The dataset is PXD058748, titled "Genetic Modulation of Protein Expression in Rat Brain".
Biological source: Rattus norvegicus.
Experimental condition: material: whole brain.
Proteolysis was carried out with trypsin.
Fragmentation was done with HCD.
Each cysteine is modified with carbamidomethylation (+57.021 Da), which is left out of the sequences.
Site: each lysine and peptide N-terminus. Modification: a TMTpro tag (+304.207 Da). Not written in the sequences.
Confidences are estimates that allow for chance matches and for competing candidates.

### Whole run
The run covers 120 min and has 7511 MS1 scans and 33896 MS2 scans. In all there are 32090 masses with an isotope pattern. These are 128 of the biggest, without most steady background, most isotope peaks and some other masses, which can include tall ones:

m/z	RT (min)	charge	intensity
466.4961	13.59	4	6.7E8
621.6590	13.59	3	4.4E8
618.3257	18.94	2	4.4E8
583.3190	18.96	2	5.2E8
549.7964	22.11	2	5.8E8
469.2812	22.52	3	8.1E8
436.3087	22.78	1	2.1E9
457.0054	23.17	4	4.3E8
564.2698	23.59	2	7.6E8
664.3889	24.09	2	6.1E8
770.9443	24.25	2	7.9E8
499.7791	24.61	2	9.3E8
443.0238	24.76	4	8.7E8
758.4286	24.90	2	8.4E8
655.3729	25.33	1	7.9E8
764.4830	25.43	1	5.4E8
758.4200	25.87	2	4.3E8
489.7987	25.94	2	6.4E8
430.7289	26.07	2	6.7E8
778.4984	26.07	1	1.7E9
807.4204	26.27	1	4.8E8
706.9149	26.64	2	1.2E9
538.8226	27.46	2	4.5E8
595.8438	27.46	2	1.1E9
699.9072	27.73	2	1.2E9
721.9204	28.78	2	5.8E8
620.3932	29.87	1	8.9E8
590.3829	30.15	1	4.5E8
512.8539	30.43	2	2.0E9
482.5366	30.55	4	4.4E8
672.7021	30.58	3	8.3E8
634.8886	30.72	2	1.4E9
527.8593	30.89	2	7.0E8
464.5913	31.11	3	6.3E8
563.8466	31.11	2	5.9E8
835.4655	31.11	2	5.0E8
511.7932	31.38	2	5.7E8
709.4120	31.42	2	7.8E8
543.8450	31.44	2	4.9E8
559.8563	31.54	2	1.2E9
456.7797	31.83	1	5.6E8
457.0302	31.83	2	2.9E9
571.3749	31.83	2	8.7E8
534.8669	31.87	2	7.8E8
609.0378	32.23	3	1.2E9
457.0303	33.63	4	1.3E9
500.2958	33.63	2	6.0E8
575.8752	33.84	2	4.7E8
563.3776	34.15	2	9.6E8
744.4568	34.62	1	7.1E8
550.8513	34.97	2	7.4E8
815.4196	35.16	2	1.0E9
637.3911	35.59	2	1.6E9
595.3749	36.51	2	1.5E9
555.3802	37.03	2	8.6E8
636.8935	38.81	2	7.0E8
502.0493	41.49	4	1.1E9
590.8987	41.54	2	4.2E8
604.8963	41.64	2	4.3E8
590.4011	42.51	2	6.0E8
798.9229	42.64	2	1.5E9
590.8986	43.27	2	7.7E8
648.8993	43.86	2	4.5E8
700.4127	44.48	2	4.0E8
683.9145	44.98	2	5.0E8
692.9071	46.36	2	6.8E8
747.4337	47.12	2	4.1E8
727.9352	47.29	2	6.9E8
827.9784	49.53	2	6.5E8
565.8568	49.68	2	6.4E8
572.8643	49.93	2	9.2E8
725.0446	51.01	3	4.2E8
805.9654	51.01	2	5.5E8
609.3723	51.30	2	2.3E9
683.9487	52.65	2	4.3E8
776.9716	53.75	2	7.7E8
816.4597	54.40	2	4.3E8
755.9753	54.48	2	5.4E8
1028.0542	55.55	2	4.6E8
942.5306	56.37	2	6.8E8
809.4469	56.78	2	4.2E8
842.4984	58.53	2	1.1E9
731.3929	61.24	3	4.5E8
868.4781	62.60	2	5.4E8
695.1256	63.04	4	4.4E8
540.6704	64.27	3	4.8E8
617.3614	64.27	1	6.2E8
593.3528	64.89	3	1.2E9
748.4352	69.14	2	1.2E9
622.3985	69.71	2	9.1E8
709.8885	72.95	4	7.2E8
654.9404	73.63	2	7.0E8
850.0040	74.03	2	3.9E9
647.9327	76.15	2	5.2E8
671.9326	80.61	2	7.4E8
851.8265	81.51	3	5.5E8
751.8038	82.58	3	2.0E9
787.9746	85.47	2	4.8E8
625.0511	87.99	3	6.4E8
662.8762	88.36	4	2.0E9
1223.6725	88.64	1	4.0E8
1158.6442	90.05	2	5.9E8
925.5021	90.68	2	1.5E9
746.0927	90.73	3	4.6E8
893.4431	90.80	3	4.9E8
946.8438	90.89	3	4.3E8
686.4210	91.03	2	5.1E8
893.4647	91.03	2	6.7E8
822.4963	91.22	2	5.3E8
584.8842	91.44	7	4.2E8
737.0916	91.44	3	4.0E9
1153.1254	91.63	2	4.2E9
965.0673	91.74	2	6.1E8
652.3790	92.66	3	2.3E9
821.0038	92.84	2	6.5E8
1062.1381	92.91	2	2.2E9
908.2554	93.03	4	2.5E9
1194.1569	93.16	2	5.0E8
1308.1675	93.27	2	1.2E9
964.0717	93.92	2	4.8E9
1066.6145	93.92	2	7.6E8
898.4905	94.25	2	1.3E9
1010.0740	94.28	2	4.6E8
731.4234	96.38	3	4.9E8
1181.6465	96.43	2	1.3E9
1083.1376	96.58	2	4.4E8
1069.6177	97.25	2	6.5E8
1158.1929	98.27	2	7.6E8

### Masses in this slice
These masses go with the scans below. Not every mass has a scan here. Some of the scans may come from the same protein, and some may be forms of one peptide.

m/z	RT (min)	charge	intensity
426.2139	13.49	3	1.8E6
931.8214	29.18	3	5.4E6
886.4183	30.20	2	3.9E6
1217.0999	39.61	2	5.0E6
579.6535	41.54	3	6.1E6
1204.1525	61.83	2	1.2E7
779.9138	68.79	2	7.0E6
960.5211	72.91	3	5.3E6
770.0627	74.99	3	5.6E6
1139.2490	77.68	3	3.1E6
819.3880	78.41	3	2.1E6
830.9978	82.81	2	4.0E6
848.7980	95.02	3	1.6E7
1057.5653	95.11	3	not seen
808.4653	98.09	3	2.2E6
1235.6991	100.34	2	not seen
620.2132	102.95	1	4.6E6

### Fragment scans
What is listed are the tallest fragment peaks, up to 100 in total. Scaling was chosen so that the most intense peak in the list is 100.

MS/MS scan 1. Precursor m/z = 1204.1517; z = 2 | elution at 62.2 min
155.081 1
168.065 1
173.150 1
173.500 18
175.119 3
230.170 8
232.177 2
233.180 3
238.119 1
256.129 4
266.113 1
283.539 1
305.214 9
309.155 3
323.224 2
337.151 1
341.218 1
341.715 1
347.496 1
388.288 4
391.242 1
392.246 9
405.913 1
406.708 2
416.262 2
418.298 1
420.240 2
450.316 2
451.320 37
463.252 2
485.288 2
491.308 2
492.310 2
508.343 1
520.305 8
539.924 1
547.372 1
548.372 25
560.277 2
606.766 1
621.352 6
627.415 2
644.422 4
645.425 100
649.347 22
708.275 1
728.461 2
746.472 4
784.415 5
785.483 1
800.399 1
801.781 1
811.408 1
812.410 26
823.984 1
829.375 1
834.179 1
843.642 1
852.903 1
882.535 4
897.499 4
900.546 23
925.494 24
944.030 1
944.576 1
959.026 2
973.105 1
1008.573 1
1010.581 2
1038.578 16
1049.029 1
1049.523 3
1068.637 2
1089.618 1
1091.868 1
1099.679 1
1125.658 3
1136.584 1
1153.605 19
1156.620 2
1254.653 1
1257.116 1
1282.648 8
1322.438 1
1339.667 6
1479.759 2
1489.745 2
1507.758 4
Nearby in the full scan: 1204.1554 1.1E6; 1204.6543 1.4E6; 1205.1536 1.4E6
Likeliest peptide: SQEYLLDEGPAPGTPPK
ID confidence: 99%
Peak annotations:
155.081: int. GP
238.119: int. PGT-H2O
256.129: int. PGT
305.214: tag ion
392.246: b_1+
451.320: y_1+
492.310: a_2+
520.305: b_2+
548.372: y_2+
621.352: a_3+
627.415: y_3-H2O+
645.425: y_3+
649.347: b_3+
728.461: y_4-H2O+
746.472: y_4+
784.415: a_4+
785.483: y_5-H2O+
812.410: b_4+
882.535: y_6-H2O+
897.499: a_5+
900.546: y_6+
925.494: b_5+
1010.581: a_6+
1038.578: b_6+
1068.637: y_8+
1125.658: y_9+
1136.584: b_7-NH3+
1153.605: b_7+
1254.653: a_8+
1282.648: b_8+
1339.667: b_9+
1479.759: a_11+
1489.745: b_11-H2O+
1507.758: b_11+

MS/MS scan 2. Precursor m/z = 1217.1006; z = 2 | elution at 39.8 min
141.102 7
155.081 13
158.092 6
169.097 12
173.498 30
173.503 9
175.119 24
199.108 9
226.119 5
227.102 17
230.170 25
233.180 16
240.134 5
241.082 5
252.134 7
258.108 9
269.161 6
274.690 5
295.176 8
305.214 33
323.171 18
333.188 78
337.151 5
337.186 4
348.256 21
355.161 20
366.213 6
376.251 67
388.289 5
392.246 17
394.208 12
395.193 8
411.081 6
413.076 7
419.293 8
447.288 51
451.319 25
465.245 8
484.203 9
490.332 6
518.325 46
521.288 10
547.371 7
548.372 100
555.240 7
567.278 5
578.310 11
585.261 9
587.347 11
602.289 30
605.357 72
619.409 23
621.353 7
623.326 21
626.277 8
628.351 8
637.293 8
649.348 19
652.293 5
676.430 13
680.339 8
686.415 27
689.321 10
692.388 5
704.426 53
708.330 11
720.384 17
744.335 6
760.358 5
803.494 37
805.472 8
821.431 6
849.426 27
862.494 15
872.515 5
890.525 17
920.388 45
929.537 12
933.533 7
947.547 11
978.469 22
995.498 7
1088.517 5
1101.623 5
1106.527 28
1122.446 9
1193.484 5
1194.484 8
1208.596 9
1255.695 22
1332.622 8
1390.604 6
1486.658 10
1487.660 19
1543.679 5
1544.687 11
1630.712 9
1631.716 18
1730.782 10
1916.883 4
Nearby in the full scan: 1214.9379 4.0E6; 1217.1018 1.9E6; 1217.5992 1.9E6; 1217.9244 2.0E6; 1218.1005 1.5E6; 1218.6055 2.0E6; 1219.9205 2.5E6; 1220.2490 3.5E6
Likeliest peptide: AAASVVSGPPVASDCASPGDSAR
ID confidence: 99%
Peak annotations:
155.081: int. GP
158.092: y_1-NH3+
175.119: y_1+
252.134: int. GPP
305.214: tag ion
333.188: y_3+
348.256: a_1+
376.251: b_1+
419.293: a_2+
447.288: b_2+
490.332: a_3+
518.325: b_3+
567.278: int. PPVASD
585.261: y_6-NH3+
587.347: b_4-H2O+
602.289: y_6+
605.357: b_4+
676.430: a_5+
686.415: b_5-H2O+
689.321: y_7+
704.426: b_5+
760.358: y_8+
803.494: b_6+
872.515: b_7-H2O+
890.525: b_7+
920.388: y_9+
929.537: b_8-H2O+
947.547: b_8+
1122.446: y_11+
1193.484: y_12+
1208.596: p-NH3++
1486.658: y_15+
1543.679: y_16+
1630.712: y_17+
1631.716: y_17+ 13C

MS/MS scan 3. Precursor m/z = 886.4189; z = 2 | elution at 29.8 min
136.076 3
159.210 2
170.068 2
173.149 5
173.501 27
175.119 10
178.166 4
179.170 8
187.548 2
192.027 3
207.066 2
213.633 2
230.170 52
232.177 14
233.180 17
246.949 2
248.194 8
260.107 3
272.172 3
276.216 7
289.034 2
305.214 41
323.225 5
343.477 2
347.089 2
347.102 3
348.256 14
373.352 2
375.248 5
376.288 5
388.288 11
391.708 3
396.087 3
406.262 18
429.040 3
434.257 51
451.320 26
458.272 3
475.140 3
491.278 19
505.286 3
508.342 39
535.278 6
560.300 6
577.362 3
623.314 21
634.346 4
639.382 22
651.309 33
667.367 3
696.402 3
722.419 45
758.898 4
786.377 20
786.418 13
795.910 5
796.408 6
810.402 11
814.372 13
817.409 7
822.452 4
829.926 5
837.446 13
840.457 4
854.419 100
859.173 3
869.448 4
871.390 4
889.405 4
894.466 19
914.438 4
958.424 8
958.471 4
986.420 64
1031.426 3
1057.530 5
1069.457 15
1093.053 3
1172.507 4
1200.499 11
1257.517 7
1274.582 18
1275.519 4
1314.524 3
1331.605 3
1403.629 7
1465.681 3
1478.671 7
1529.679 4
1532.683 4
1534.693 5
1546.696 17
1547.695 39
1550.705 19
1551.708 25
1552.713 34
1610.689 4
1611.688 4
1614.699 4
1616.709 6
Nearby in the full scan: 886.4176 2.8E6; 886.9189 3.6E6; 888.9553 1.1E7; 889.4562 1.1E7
Likeliest peptide: EGCYGDM(ox)MGK
ID confidence: 98%
Peak annotations:
136.076: imm. Y
305.214: tag ion
406.262: a_1+
434.257: b_1+
451.320: y_1+
491.278: b_2+
508.342: y_2+
623.314: a_3+
639.382: y_3+
651.309: b_3+
722.419: y_4-CH4SO+
786.377: a_4+
786.418: y_4+
814.372: b_4+
837.446: y_5-CH4SO+
854.419: p-CH4SO++
871.390: b_5+
894.466: y_6-CH4SO+
958.424: a_6+
958.471: y_6+
986.420: b_6+
1057.530: y_7-CH4SO+
1069.457: b_7-CH4SO+
1200.499: b_8-CH4SO+
1257.517: b_9-CH4SO+
1274.582: y_9-CH4SO+

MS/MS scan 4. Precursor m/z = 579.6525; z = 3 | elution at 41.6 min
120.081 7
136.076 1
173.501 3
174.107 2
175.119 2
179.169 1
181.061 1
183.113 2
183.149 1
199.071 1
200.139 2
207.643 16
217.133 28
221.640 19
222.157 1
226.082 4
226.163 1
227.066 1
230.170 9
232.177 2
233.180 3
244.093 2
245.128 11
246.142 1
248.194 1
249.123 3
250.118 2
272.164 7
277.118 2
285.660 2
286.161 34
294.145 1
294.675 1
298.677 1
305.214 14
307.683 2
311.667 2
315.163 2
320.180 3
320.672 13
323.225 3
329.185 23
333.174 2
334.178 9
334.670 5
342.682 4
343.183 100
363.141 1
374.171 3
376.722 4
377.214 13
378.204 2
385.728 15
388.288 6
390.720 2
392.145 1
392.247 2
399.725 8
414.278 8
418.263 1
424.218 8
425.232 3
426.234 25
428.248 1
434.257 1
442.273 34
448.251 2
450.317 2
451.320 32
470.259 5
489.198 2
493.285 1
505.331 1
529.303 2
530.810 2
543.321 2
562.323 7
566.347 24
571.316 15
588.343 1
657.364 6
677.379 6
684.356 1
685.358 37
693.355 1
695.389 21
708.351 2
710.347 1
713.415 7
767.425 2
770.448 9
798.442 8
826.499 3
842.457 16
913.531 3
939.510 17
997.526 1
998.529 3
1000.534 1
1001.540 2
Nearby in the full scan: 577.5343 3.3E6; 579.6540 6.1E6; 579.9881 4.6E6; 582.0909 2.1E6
Likeliest peptide: HENIPFEDK
ID confidence: 99%
Peak annotations:
120.081: imm. F
217.133: int. PF-CO
221.640: b_1++
226.082: int. EN-H2O
226.163: y_1++
244.093: int. EN
245.128: int. PF
249.123: int. FE-CO
277.118: int. FE
286.161: b_2++
305.214: tag ion
334.178: b_3-H2O++
334.670: b_3-NH3++
343.183: b_3++
374.171: int. PFE
390.720: b_4-H2O++
392.145: int. FED
399.725: b_4++
414.278: a_1+
442.273: b_1+
448.251: b_5++
451.320: y_1+
470.259: y_5++
489.198: int. PFED
543.321: a_2+
566.347: y_2+
571.316: b_2+
657.364: a_3+
677.379: y_3-H2O+
685.358: b_3+
695.389: y_3+
770.448: a_4+
798.442: b_4+
842.457: y_4+
939.510: y_5+

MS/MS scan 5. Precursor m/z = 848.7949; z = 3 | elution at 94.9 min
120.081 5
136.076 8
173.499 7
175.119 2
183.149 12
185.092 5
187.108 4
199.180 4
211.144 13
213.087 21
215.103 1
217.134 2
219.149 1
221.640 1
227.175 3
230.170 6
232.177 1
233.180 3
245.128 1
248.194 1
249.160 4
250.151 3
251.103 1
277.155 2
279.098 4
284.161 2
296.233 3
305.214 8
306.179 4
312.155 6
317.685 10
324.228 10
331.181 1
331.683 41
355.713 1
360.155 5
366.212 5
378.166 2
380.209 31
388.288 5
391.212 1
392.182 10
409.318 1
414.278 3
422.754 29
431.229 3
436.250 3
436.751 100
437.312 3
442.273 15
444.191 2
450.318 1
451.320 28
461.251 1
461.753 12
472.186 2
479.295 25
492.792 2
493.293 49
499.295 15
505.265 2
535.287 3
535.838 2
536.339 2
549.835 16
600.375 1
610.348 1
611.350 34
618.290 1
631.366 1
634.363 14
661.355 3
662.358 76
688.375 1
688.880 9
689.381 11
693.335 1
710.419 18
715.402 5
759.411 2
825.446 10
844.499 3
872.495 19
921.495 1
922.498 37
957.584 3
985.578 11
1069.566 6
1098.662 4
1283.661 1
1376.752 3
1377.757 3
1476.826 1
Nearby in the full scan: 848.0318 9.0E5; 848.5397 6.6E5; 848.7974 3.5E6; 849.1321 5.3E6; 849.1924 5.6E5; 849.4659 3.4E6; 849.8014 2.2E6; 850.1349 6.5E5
Likeliest peptide: HGYPLILYDVFPDVCK
ID confidence: 99%
Peak annotations:
120.081: imm. F
136.076: imm. Y
183.149: int. PL-CO
185.092: int. PD-CO
187.108: int. DV-CO
199.180: int. LI-CO
211.144: int. PL
213.087: int. PD
215.103: int. DV
217.134: int. FP-CO
221.640: b_1++
227.175: int. LI
245.128: int. FP
249.160: int. LY-CO
250.151: b_2++
251.103: int. YD-CO
277.155: int. LY
279.098: int. YD
305.214: tag ion
306.179: y_2++
312.155: int. PDV
324.228: int. PLI
331.683: b_3++
355.713: y_3++
360.155: int. FPD
378.166: int. YDV
380.209: b_4++
392.182: int. LYD
414.278: a_1+
431.229: int. GYPL
436.751: b_5++
437.312: int. PLIL
442.273: b_1+
451.320: y_1+
461.753: y_5++
472.186: int. PDVC
493.293: b_6++
499.295: b_2+
505.265: int. ILYD
535.287: y_6++
549.835: b_7++
600.375: int. PLILY
611.350: y_2+
631.366: b_8++
634.363: a_3+
662.358: b_3+
688.880: b_9++
689.381: b_9++ 13C
710.419: y_3+
715.402: int. PLILYD
759.411: b_4+
825.446: y_4+
844.499: a_5+
872.495: b_5+
922.498: y_5+
957.584: a_6+
985.578: b_6+
1069.566: y_6+
1098.662: b_7+
1283.661: y_8+
1376.752: b_9+
1377.757: b_9+ 13C

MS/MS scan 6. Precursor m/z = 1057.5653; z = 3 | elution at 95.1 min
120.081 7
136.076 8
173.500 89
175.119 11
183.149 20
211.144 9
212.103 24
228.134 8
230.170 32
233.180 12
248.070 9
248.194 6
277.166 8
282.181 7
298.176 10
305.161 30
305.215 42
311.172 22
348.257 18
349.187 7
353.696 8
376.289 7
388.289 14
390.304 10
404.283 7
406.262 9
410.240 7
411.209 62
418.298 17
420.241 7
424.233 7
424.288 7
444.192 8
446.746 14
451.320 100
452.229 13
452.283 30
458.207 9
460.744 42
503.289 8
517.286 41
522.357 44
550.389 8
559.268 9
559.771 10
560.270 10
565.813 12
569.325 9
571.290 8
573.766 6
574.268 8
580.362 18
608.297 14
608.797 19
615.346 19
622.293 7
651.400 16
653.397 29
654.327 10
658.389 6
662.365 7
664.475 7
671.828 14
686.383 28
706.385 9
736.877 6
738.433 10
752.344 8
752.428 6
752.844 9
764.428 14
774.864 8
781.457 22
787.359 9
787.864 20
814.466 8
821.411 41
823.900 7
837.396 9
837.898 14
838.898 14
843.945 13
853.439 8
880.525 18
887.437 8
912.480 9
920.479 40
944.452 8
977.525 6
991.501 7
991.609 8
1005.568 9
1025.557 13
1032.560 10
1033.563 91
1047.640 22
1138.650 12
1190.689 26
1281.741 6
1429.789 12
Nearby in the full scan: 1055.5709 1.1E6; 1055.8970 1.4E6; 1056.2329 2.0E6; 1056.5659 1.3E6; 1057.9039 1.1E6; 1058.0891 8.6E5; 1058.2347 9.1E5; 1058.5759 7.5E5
Likeliest peptide: TYHDVIPISCLTEFPNVVQMAK
ID confidence: 99%
Peak annotations:
120.081: imm. F
136.076: imm. Y
298.176: int. PIS
305.215: tag ion
311.172: int. PNV
353.696: b_3++
406.262: b_1+
410.240: int. PNVV
411.209: b_4++
451.320: y_1+
458.207: int. PISC
460.744: b_5++
517.286: b_6++
522.357: y_2+
565.813: b_7++
569.325: b_2+
571.290: int. PISCL
653.397: y_3+
706.385: b_3+
736.877: b_10-H2O++
764.428: y_4-NH3+
781.457: y_4+
821.411: b_4+
843.945: b_12-H2O++
880.525: y_5+
912.480: y_13-NH3++
920.479: b_5+
1005.568: a_6+
1033.563: b_6+
1190.689: y_8+

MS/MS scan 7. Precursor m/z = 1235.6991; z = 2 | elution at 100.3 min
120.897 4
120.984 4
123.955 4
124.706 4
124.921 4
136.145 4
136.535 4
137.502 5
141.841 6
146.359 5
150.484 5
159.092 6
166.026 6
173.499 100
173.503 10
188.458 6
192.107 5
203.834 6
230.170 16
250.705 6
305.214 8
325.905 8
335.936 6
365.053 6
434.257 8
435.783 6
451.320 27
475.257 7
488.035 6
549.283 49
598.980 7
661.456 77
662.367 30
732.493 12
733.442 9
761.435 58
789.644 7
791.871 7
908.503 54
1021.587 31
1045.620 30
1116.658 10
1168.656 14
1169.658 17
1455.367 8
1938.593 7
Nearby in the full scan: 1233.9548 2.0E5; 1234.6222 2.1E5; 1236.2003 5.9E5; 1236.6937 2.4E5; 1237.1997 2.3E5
Likeliest peptide: EDLVFIFWAPESAPLK
ID confidence: 99%
Peak annotations:
159.092: imm. W
305.214: tag ion
434.257: b_1+
451.320: y_1+
475.257: int. DLVF
549.283: b_2+
661.456: y_3+
662.367: b_3+
732.493: y_4+
733.442: a_4+
761.435: b_4+
908.503: b_5+
1021.587: b_6+
1045.620: y_7+
1116.658: y_8+
1168.656: b_7+
1169.658: b_7+ 13C

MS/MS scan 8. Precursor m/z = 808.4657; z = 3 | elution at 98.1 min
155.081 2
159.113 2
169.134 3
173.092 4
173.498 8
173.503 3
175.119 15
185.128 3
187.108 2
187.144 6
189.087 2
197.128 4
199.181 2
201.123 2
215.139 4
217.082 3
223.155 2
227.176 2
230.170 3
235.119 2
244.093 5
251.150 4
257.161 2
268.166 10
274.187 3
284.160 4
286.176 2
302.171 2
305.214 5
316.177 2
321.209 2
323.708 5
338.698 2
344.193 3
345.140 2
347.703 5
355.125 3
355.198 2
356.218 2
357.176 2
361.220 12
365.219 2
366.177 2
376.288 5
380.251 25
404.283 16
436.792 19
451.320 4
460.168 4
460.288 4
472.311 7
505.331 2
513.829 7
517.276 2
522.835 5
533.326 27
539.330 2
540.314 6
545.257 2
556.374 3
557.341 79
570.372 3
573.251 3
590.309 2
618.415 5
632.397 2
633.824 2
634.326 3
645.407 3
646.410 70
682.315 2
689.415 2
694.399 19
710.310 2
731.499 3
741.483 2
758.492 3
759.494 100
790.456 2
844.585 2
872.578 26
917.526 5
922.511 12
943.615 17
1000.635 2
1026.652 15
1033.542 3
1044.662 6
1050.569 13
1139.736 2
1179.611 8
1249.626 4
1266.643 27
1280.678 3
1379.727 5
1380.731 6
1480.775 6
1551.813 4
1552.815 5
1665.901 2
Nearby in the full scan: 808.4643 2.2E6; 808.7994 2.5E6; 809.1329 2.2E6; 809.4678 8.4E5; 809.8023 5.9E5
Likeliest peptide: VELLLATISEQDLHPVSVR
ID confidence: 99%
Peak annotations:
155.081: int. AT-H2O
159.113: int. VS-CO
169.134: int. PV-CO
173.092: int. AT
175.119: y_1+
185.128: int. LA
187.108: int. VS
187.144: int. TI-CO
189.087: int. SE-CO
197.128: int. PV
199.181: int. LL-CO
201.123: int. IS
215.139: int. TI
217.082: int. SE
223.155: int. LH-CO
227.176: int. LL
235.119: int. HP
244.093: int. QD
251.150: int. LH
257.161: y_2-NH3+
268.166: int. LAT-H2O
274.187: y_2+
284.160: int. PVS
286.176: int. LAT
302.171: int. TIS
305.214: tag ion
338.698: y_6-H2O++
344.193: y_3-NH3+
345.140: int. SEQ
347.703: y_6++
356.218: int. ELL
357.176: int. QDL
361.220: y_3+
366.177: int. DLH
376.288: a_1+
404.283: b_1+
460.168: int. SEQD
460.288: y_4+
505.331: a_2+
517.276: y_9-NH3++
533.326: b_2+
539.330: y_5-H2O+
540.314: y_5-NH3+
557.341: y_5+
590.309: y_10++
618.415: a_3+
633.824: y_11++
646.410: b_3+
694.399: y_6+
731.499: a_4+
741.483: b_4-H2O+
759.494: b_4+
790.456: y_7-NH3+
844.585: a_5+
872.578: b_5+
922.511: y_8+
943.615: b_6+
1026.652: b_7-H2O+
1033.542: y_9-NH3+
1044.662: b_7+
1050.569: y_9+
1139.736: b_8-H2O+
1179.611: y_10+
1249.626: y_11-NH3+
1266.643: y_11+
1379.727: y_12+
1380.731: y_12+ 13C
1480.775: y_13+
1551.813: y_14+
1552.815: y_14+ 13C

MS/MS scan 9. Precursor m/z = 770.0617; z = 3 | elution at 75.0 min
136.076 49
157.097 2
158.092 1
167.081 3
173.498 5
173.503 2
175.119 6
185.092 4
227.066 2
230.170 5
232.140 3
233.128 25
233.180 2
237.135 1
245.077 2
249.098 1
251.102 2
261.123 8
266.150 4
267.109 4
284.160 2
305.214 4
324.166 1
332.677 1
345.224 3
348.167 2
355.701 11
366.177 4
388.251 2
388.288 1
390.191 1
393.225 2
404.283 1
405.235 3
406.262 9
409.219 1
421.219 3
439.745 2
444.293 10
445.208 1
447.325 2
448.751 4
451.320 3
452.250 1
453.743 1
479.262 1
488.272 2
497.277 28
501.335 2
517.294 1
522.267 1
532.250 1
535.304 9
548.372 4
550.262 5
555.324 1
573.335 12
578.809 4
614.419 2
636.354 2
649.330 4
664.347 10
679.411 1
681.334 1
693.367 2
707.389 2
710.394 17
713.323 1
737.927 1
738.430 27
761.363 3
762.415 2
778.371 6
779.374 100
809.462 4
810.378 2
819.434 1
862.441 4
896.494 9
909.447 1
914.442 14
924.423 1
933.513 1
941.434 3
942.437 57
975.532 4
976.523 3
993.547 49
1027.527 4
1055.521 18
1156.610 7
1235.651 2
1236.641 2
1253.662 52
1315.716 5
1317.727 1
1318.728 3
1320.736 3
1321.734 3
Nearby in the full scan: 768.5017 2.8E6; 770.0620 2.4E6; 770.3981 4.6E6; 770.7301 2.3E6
Likeliest peptide: TEEDYIPYPSVHEVLGR
ID confidence: 99%
Peak annotations:
136.076: imm. Y
157.097: int. PS-CO
158.092: y_1-NH3+
167.081: int. PS-H2O
175.119: y_1+
185.092: int. PS
227.066: int. ED-H2O
232.140: y_2+
233.128: int. PY-CO
237.135: int. VH
245.077: int. ED
249.098: int. HE-H2O
261.123: int. PY
266.150: int. PSV-H2O
267.109: int. HE
284.160: int. PSV
305.214: tag ion
324.166: int. SVH
345.224: y_3+
348.167: int. VHE-H2O
355.701: y_6++
366.177: int. VHE
405.235: y_7++
406.262: b_1+
421.219: int. PSVH
439.745: y_8-H2O++
444.293: y_4+
445.208: int. PYPS
448.751: y_8++
479.262: int. HEVL
488.272: y_9-H2O++
497.277: y_9++
517.294: b_2-H2O+
535.304: b_2+
550.262: int. PSVHE
555.324: y_5-H2O+
573.335: y_5+
578.809: y_10++
636.354: a_3+
649.330: int. PSVHEV
664.347: b_3+
681.334: int. PYPSVH
693.367: y_6-NH3+
710.394: y_6+
761.363: b_4-H2O+
779.374: b_4+
809.462: y_7+
896.494: y_8+
914.442: a_5+
924.423: b_5-H2O+
942.437: b_5+
975.532: y_9-H2O+
976.523: y_9-NH3+
993.547: y_9+
1027.527: a_6+
1055.521: b_6+
1156.610: y_10+
1235.651: y_11-H2O+
1236.641: y_11-NH3+
1253.662: y_11+

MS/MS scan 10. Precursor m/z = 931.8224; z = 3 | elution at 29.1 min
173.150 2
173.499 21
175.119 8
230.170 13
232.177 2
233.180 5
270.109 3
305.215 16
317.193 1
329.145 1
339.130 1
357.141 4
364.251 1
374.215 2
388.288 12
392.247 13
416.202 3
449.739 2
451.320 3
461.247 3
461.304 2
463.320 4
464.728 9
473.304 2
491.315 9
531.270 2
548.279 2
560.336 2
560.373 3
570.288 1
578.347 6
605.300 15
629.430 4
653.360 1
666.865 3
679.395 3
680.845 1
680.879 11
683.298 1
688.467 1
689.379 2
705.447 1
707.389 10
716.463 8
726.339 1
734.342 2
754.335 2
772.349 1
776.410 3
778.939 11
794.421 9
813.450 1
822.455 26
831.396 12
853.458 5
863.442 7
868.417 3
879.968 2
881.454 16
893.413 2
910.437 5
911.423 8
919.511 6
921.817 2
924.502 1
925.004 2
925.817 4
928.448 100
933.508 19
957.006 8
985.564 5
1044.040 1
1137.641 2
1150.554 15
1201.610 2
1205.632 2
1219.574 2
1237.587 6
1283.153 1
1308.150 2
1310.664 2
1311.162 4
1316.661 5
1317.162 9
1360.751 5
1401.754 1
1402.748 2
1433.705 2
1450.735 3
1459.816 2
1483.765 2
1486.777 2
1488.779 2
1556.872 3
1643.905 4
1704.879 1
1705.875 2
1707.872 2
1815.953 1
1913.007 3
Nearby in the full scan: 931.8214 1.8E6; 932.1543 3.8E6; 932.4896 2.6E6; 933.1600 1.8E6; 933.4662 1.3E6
Likeliest peptide: SVSESSPGDSPVKPPEGSSGAAR
ID confidence: 99%
Peak annotations:
175.119: y_1+
270.109: int. PGD
305.215: tag ion
317.193: y_3+
329.145: int. SSPG
357.141: int. SPGD
364.251: a_1+
374.215: y_4+
392.247: b_1+
416.202: y_9++
461.247: y_5+
463.320: a_2+
464.728: y_10++
473.304: b_2-H2O+
491.315: b_2+
548.279: y_6+
560.336: b_3-H2O+
578.347: b_3+
605.300: y_7+
629.430: int. PVK
679.395: a_4+
680.879: y_11++
689.379: b_4-H2O+
707.389: b_4+
716.463: int. SPVK
734.342: y_8+
776.410: b_5-H2O+
778.939: y_13++
794.421: b_5+
813.450: y_14-H2O++
822.455: y_14++
831.396: y_9+
853.458: a_6+
863.442: b_6-H2O+
879.968: y_15++
881.454: b_6+
910.437: y_10-H2O+
911.423: y_10-NH3+
924.502: b_13-H2O++
925.004: b_13-NH3++
925.817: p-H2O+++
928.448: y_10+
933.508: b_13++
957.006: y_17++
1044.040: y_19++
1150.554: b_9+
1201.610: y_22++
1219.574: b_10-H2O+
1237.587: b_10+
1360.751: y_11+
1433.705: b_12+
1459.816: y_12+
1556.872: y_13+
1643.905: y_14+
1815.953: y_16+
1913.007: y_17+

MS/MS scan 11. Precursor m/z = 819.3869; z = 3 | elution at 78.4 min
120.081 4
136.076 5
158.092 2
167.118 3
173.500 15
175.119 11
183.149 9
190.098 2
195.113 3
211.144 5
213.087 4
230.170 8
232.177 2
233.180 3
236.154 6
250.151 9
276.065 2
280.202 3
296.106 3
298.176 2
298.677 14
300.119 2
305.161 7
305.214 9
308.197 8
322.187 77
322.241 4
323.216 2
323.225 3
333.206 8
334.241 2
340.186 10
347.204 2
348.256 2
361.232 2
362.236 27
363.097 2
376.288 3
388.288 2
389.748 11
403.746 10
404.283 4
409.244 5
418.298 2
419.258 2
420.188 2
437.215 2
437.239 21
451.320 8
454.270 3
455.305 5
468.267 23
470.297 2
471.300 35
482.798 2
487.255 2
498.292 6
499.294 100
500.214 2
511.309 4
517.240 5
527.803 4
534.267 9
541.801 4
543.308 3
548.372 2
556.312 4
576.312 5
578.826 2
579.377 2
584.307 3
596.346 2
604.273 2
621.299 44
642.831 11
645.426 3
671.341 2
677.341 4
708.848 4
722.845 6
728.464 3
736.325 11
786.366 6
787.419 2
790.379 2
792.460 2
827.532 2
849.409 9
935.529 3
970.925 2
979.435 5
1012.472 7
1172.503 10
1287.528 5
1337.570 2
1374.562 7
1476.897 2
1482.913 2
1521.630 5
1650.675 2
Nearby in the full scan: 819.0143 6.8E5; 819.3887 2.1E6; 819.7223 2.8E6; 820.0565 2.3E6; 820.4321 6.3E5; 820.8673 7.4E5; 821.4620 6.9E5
Likeliest peptide: GHPPLEFSDCYLDSPDFR
ID confidence: 99%
Peak annotations:
120.081: imm. F
136.076: imm. Y
158.092: y_1-NH3+
167.118: int. PP-CO
175.119: y_1+
183.149: int. PL-CO
195.113: int. PP
211.144: int. PL
213.087: int. PD
250.151: b_2++
276.065: int. DC
298.677: b_3++
300.119: int. DSP
305.161: y_2-NH3+
305.214: tag ion
308.197: int. PPL
322.187: y_2+
334.241: a_1+
340.186: int. PLE
347.204: b_4++
362.236: b_1+
363.097: int. SDC
403.746: b_5++
420.188: y_3-NH3+
437.215: y_3+
437.239: int. PPLE
468.267: b_6++
471.300: a_2+
487.255: int. PLEF
499.294: b_2+
517.240: y_4-NH3+
534.267: y_4+
541.801: b_7++
576.312: b_8-H2O++
584.307: int. PPLEF
596.346: b_3+
604.273: y_5-NH3+
621.299: y_5+
642.831: b_9++
671.341: int. PPLEFS
722.845: b_10++
736.325: y_6+
849.409: y_7+
935.529: b_6+
970.925: y_16-NH3++
979.435: y_16++
1012.472: y_8+
1172.503: y_9+
1287.528: y_10+
1374.562: y_11+
1521.630: y_12+
1650.675: y_13+

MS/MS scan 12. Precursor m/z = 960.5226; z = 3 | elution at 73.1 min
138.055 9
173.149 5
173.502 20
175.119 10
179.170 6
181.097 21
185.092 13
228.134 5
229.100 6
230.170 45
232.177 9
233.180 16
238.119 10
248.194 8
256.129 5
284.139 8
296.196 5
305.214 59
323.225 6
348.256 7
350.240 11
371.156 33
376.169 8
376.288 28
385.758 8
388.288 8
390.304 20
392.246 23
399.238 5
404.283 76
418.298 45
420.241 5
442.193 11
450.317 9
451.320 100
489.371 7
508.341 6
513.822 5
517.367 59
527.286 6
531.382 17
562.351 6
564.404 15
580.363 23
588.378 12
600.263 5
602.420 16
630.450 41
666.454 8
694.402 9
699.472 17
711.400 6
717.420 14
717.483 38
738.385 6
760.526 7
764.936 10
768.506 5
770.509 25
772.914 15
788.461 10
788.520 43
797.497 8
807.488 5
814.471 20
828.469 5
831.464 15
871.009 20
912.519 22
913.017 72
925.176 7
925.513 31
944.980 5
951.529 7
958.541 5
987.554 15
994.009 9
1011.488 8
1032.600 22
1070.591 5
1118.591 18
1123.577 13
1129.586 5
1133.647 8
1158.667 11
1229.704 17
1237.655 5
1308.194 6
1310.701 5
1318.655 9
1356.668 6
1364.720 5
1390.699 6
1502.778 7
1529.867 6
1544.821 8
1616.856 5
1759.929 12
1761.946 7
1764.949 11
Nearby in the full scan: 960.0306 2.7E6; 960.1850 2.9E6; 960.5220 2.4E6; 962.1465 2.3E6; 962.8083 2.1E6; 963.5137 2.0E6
Likeliest peptide: VIISAPSTDVPMFVMGVNHEK
ID confidence: 99%
Peak annotations:
238.119: int. SAP-H2O
256.129: int. SAP
305.214: tag ion
376.169: int. PMF
376.288: a_1+
404.283: b_1+
451.320: y_1+
489.371: a_2+
517.367: b_2+
562.351: y_2-H2O+
580.363: y_2+
630.450: b_3+
699.472: b_4-H2O+
717.420: y_3+
717.483: b_4+
760.526: a_5+
770.509: b_5-H2O+
788.520: b_5+
831.464: y_4+
912.519: y_5-H2O+
987.554: y_6+
1118.591: y_7+
1364.720: y_9+

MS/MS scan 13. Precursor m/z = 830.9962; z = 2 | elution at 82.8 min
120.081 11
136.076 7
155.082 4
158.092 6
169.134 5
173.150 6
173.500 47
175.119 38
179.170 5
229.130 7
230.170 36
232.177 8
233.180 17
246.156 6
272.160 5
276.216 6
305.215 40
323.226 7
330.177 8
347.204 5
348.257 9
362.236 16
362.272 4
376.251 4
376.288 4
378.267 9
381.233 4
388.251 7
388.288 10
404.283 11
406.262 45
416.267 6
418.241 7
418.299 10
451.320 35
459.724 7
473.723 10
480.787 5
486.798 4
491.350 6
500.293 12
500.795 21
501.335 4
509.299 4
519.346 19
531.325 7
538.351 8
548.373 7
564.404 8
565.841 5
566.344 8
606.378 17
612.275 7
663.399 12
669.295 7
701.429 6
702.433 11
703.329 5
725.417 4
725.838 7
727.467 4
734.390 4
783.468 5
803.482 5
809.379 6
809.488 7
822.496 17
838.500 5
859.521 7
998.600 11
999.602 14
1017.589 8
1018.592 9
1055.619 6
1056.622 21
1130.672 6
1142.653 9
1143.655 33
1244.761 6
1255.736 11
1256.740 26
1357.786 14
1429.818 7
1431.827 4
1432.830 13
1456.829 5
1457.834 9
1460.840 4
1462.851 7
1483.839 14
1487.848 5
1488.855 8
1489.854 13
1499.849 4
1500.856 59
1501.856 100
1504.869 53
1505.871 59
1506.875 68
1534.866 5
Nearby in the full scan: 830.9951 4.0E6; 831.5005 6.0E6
Likeliest peptide: TLSGPVTGLLATAR
ID confidence: 99%
Peak annotations:
158.092: y_1-NH3+
175.119: y_1+
229.130: y_2-NH3+
246.156: y_2+
272.160: int. TGL
305.215: tag ion
330.177: y_3-NH3+
347.204: y_3+
378.267: a_1+
406.262: b_1+
418.241: y_4+
491.350: a_2+
501.335: b_2-H2O+
519.346: b_2+
531.325: y_5+
606.378: b_3+
663.399: b_4+
701.429: y_7+
859.521: b_6+
998.600: y_10+
1017.589: b_8+
1018.592: b_8+ 13C
1055.619: y_11+
1130.672: b_9+
1142.653: y_12+
1255.736: y_13+

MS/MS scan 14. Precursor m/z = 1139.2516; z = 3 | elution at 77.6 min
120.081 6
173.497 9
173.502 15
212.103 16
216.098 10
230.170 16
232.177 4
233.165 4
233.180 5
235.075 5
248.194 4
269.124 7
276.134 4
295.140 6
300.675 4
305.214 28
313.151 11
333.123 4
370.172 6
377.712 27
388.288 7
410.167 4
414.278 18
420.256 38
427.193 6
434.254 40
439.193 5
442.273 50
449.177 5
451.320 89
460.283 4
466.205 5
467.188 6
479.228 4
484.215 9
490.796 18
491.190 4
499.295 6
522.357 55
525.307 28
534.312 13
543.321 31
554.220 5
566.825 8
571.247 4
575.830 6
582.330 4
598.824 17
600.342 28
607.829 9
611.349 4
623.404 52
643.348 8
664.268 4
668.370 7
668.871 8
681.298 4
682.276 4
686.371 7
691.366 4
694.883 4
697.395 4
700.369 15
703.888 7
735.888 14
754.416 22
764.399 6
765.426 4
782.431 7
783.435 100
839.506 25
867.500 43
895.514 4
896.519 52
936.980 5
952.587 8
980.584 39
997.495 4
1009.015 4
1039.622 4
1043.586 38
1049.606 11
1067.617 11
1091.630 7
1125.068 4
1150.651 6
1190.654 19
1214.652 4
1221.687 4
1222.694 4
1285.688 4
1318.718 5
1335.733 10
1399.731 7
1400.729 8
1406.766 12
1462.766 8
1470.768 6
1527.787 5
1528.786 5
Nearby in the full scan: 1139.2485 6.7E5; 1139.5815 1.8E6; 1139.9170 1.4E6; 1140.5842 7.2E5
Likeliest peptide: HTGPGILSM(ox)ANAGPNTNGSQFFICTAK
ID confidence: 99%
Peak annotations:
120.081: imm. F
212.103: int. PN
216.098: int. NT
235.075: int. SM(ox)
269.124: int. GPN
276.134: int. QF
295.140: int. PNT-H2O
300.675: b_3++
305.214: tag ion
313.151: int. PNT
333.123: int. M(ox)AN
370.172: int. GPNT
377.712: b_5++
414.278: a_1+
427.193: int. PNTN
434.254: b_6++
442.273: b_1+
451.320: y_1+
484.215: int. PNTNG
490.796: b_7++
522.357: y_2+
525.307: b_2-H2O+
534.312: b_8++
543.321: b_2+
571.247: int. PNTNGS
582.330: b_3-H2O+
598.824: b_9-H2O++
600.342: b_3+
607.829: b_9++
623.404: y_3+
643.348: b_10++
691.366: b_11-H2O++
697.395: b_4+
700.369: b_11++
735.888: b_12++
754.416: b_5+
764.399: b_13++
765.426: y_4-H2O+
783.435: y_4+
839.506: a_6+
867.500: b_6+
896.519: y_5+
952.587: a_7+
980.584: b_7+
997.495: b_18-NH3++
1009.015: y_16++
1039.622: a_8+
1043.586: y_6+
1049.606: b_8-H2O+
1067.617: b_8+
1150.651: b_9-CH4SO+
1190.654: y_7+
1214.652: b_9+
1221.687: b_10-CH4SO+
1222.694: b_10-CH4SO+ 13C
1285.688: b_10+
1318.718: y_8+
1335.733: b_11-CH4SO+
1399.731: b_11+
1400.729: b_11+ 13C
1406.766: b_12-CH4SO+
1462.766: y_10+
1470.768: b_12+
1527.787: b_13+
1528.786: b_13+ 13C

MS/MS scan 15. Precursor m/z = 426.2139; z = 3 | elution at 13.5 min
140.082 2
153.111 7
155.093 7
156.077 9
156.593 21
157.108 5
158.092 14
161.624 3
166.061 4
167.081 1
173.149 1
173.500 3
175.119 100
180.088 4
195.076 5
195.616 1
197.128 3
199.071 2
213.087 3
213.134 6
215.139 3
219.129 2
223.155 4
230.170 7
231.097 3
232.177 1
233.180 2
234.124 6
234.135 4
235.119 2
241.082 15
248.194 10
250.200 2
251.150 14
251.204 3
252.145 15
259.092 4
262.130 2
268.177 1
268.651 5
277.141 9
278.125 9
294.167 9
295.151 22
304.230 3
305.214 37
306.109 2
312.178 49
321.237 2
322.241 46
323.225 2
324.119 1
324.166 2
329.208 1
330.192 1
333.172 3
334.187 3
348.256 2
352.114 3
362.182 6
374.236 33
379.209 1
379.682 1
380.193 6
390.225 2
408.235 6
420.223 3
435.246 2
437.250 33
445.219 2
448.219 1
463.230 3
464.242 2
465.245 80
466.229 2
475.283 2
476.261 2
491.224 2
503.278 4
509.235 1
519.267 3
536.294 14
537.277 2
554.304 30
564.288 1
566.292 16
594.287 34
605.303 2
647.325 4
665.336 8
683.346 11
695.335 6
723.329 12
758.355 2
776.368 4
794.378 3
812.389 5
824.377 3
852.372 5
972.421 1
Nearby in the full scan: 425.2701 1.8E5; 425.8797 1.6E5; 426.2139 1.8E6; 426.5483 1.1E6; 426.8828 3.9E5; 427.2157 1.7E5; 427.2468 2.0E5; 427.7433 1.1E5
Likeliest peptide: CEEELHR
ID confidence: 99%
Peak annotations:
156.593: y_2++
157.108: y_1-H2O+
158.092: y_1-NH3+
175.119: y_1+
213.134: y_3++
223.155: int. LH-CO
231.097: int. EE-CO
241.082: int. EE-H2O
251.150: int. LH
259.092: int. EE
268.651: y_4-H2O++
294.167: y_2-H2O+
295.151: y_2-NH3+
305.214: tag ion
312.178: y_2+
333.172: y_5-H2O++
362.182: int. ELH-H2O
380.193: int. ELH
408.235: y_3-NH3+
437.250: a_1+
465.245: b_1+
509.235: int. EELH
536.294: y_4-H2O+
537.277: y_4-NH3+
554.304: y_4+
566.292: a_2+
594.287: b_2+
665.336: y_5-H2O+
683.346: y_5+
695.335: a_3+
723.329: b_3+
794.378: y_6-H2O+
812.389: y_6+
824.377: a_4+
852.372: b_4+

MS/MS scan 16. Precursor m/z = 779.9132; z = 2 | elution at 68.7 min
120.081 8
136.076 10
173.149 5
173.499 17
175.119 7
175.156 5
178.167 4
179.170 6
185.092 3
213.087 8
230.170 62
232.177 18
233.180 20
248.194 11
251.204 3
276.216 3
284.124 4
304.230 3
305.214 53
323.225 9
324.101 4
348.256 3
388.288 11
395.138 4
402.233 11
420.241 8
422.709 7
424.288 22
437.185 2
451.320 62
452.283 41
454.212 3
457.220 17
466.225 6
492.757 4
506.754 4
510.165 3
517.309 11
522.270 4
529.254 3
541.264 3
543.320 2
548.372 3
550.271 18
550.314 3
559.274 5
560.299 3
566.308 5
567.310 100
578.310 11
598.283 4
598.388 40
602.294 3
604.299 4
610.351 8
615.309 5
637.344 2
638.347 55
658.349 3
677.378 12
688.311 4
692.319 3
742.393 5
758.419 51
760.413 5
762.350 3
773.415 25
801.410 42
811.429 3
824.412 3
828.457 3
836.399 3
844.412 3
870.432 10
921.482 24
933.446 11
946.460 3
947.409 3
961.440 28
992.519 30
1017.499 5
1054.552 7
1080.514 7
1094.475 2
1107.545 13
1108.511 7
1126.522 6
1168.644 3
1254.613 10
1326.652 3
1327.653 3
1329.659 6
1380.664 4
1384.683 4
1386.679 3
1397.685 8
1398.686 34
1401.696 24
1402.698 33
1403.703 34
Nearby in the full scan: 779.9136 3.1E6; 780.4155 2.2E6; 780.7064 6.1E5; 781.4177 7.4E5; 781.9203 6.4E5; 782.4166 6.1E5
Likeliest peptide: FDAYCFK
ID confidence: 99%
Peak annotations:
120.081: imm. F
136.076: imm. Y
305.214: tag ion
324.101: int. YC
395.138: int. AYC
424.288: a_1+
451.320: y_1+
452.283: b_1+
510.165: int. DAYC
567.310: b_2+
598.388: y_2+
610.351: a_3+
638.347: b_3+
758.419: y_3+
773.415: a_4+
801.410: b_4+
921.482: y_4+
933.446: a_5+
961.440: b_5+
992.519: y_5+
1080.514: a_6+
1107.545: y_6+
1108.511: b_6+

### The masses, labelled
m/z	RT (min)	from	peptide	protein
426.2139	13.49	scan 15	CEEELHR	Zfyve1
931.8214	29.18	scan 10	SVSESSPGDSPVKPPEGSSGAAR	Caskin1
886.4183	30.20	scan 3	EGCYGDM(ox)MGK	Vcan
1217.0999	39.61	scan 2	AAASVVSGPPVASDCASPGDSAR	Caskin1
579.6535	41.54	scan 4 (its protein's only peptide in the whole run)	HENIPFEDK	Casd1 (rests on one peptide)
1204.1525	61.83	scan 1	SQEYLLDEGPAPGTPPK	Caskin1
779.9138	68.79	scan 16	FDAYCFK	Vcan
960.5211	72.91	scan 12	VIISAPSTDVPMFVMGVNHEK	a variant or close relative of Gapdh
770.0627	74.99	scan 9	TEEDYIPYPSVHEVLGR	Rap1gap
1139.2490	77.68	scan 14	HTGPGILSM(ox)ANAGPNTNGSQFFICTAK	Ppia
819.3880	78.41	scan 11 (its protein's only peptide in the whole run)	GHPPLEFSDCYLDSPDFR	Ophn1 (rests on one peptide)
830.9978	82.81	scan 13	TLSGPVTGLLATAR	Caskin1
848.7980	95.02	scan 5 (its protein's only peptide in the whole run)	HGYPLILYDVFPDVCK	Hibadh (rests on one peptide)
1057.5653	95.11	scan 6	TYHDVIPISCLTEFPNVVQMAK	Rap1gap
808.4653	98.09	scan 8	VELLLATISEQDLHPVSVR	Itga7
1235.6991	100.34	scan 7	EDLVFIFWAPESAPLK	Cfl1
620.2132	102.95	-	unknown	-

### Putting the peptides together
- Scans 1, 2, 10 and 13: 4 peptides of Caskin-1 (Caskin1, Q8VHK2). These scans cover residues 423-445, 727-743, 1066-1079 and 1346-1368 of its 1430 residues.
- Scans 3 and 16: 2 peptides of Versican core protein (Fragments) (Vcan, Q9ERB4). These scans cover residues 215-224 and 341-347 of its 2738 residues.
- Scans 6 and 9: 2 peptides of Rap1 GTPase-activating protein (Rap1gap, A0A8I5ZN32). These scans cover residues 87-103 and 201-222 of its 753 residues.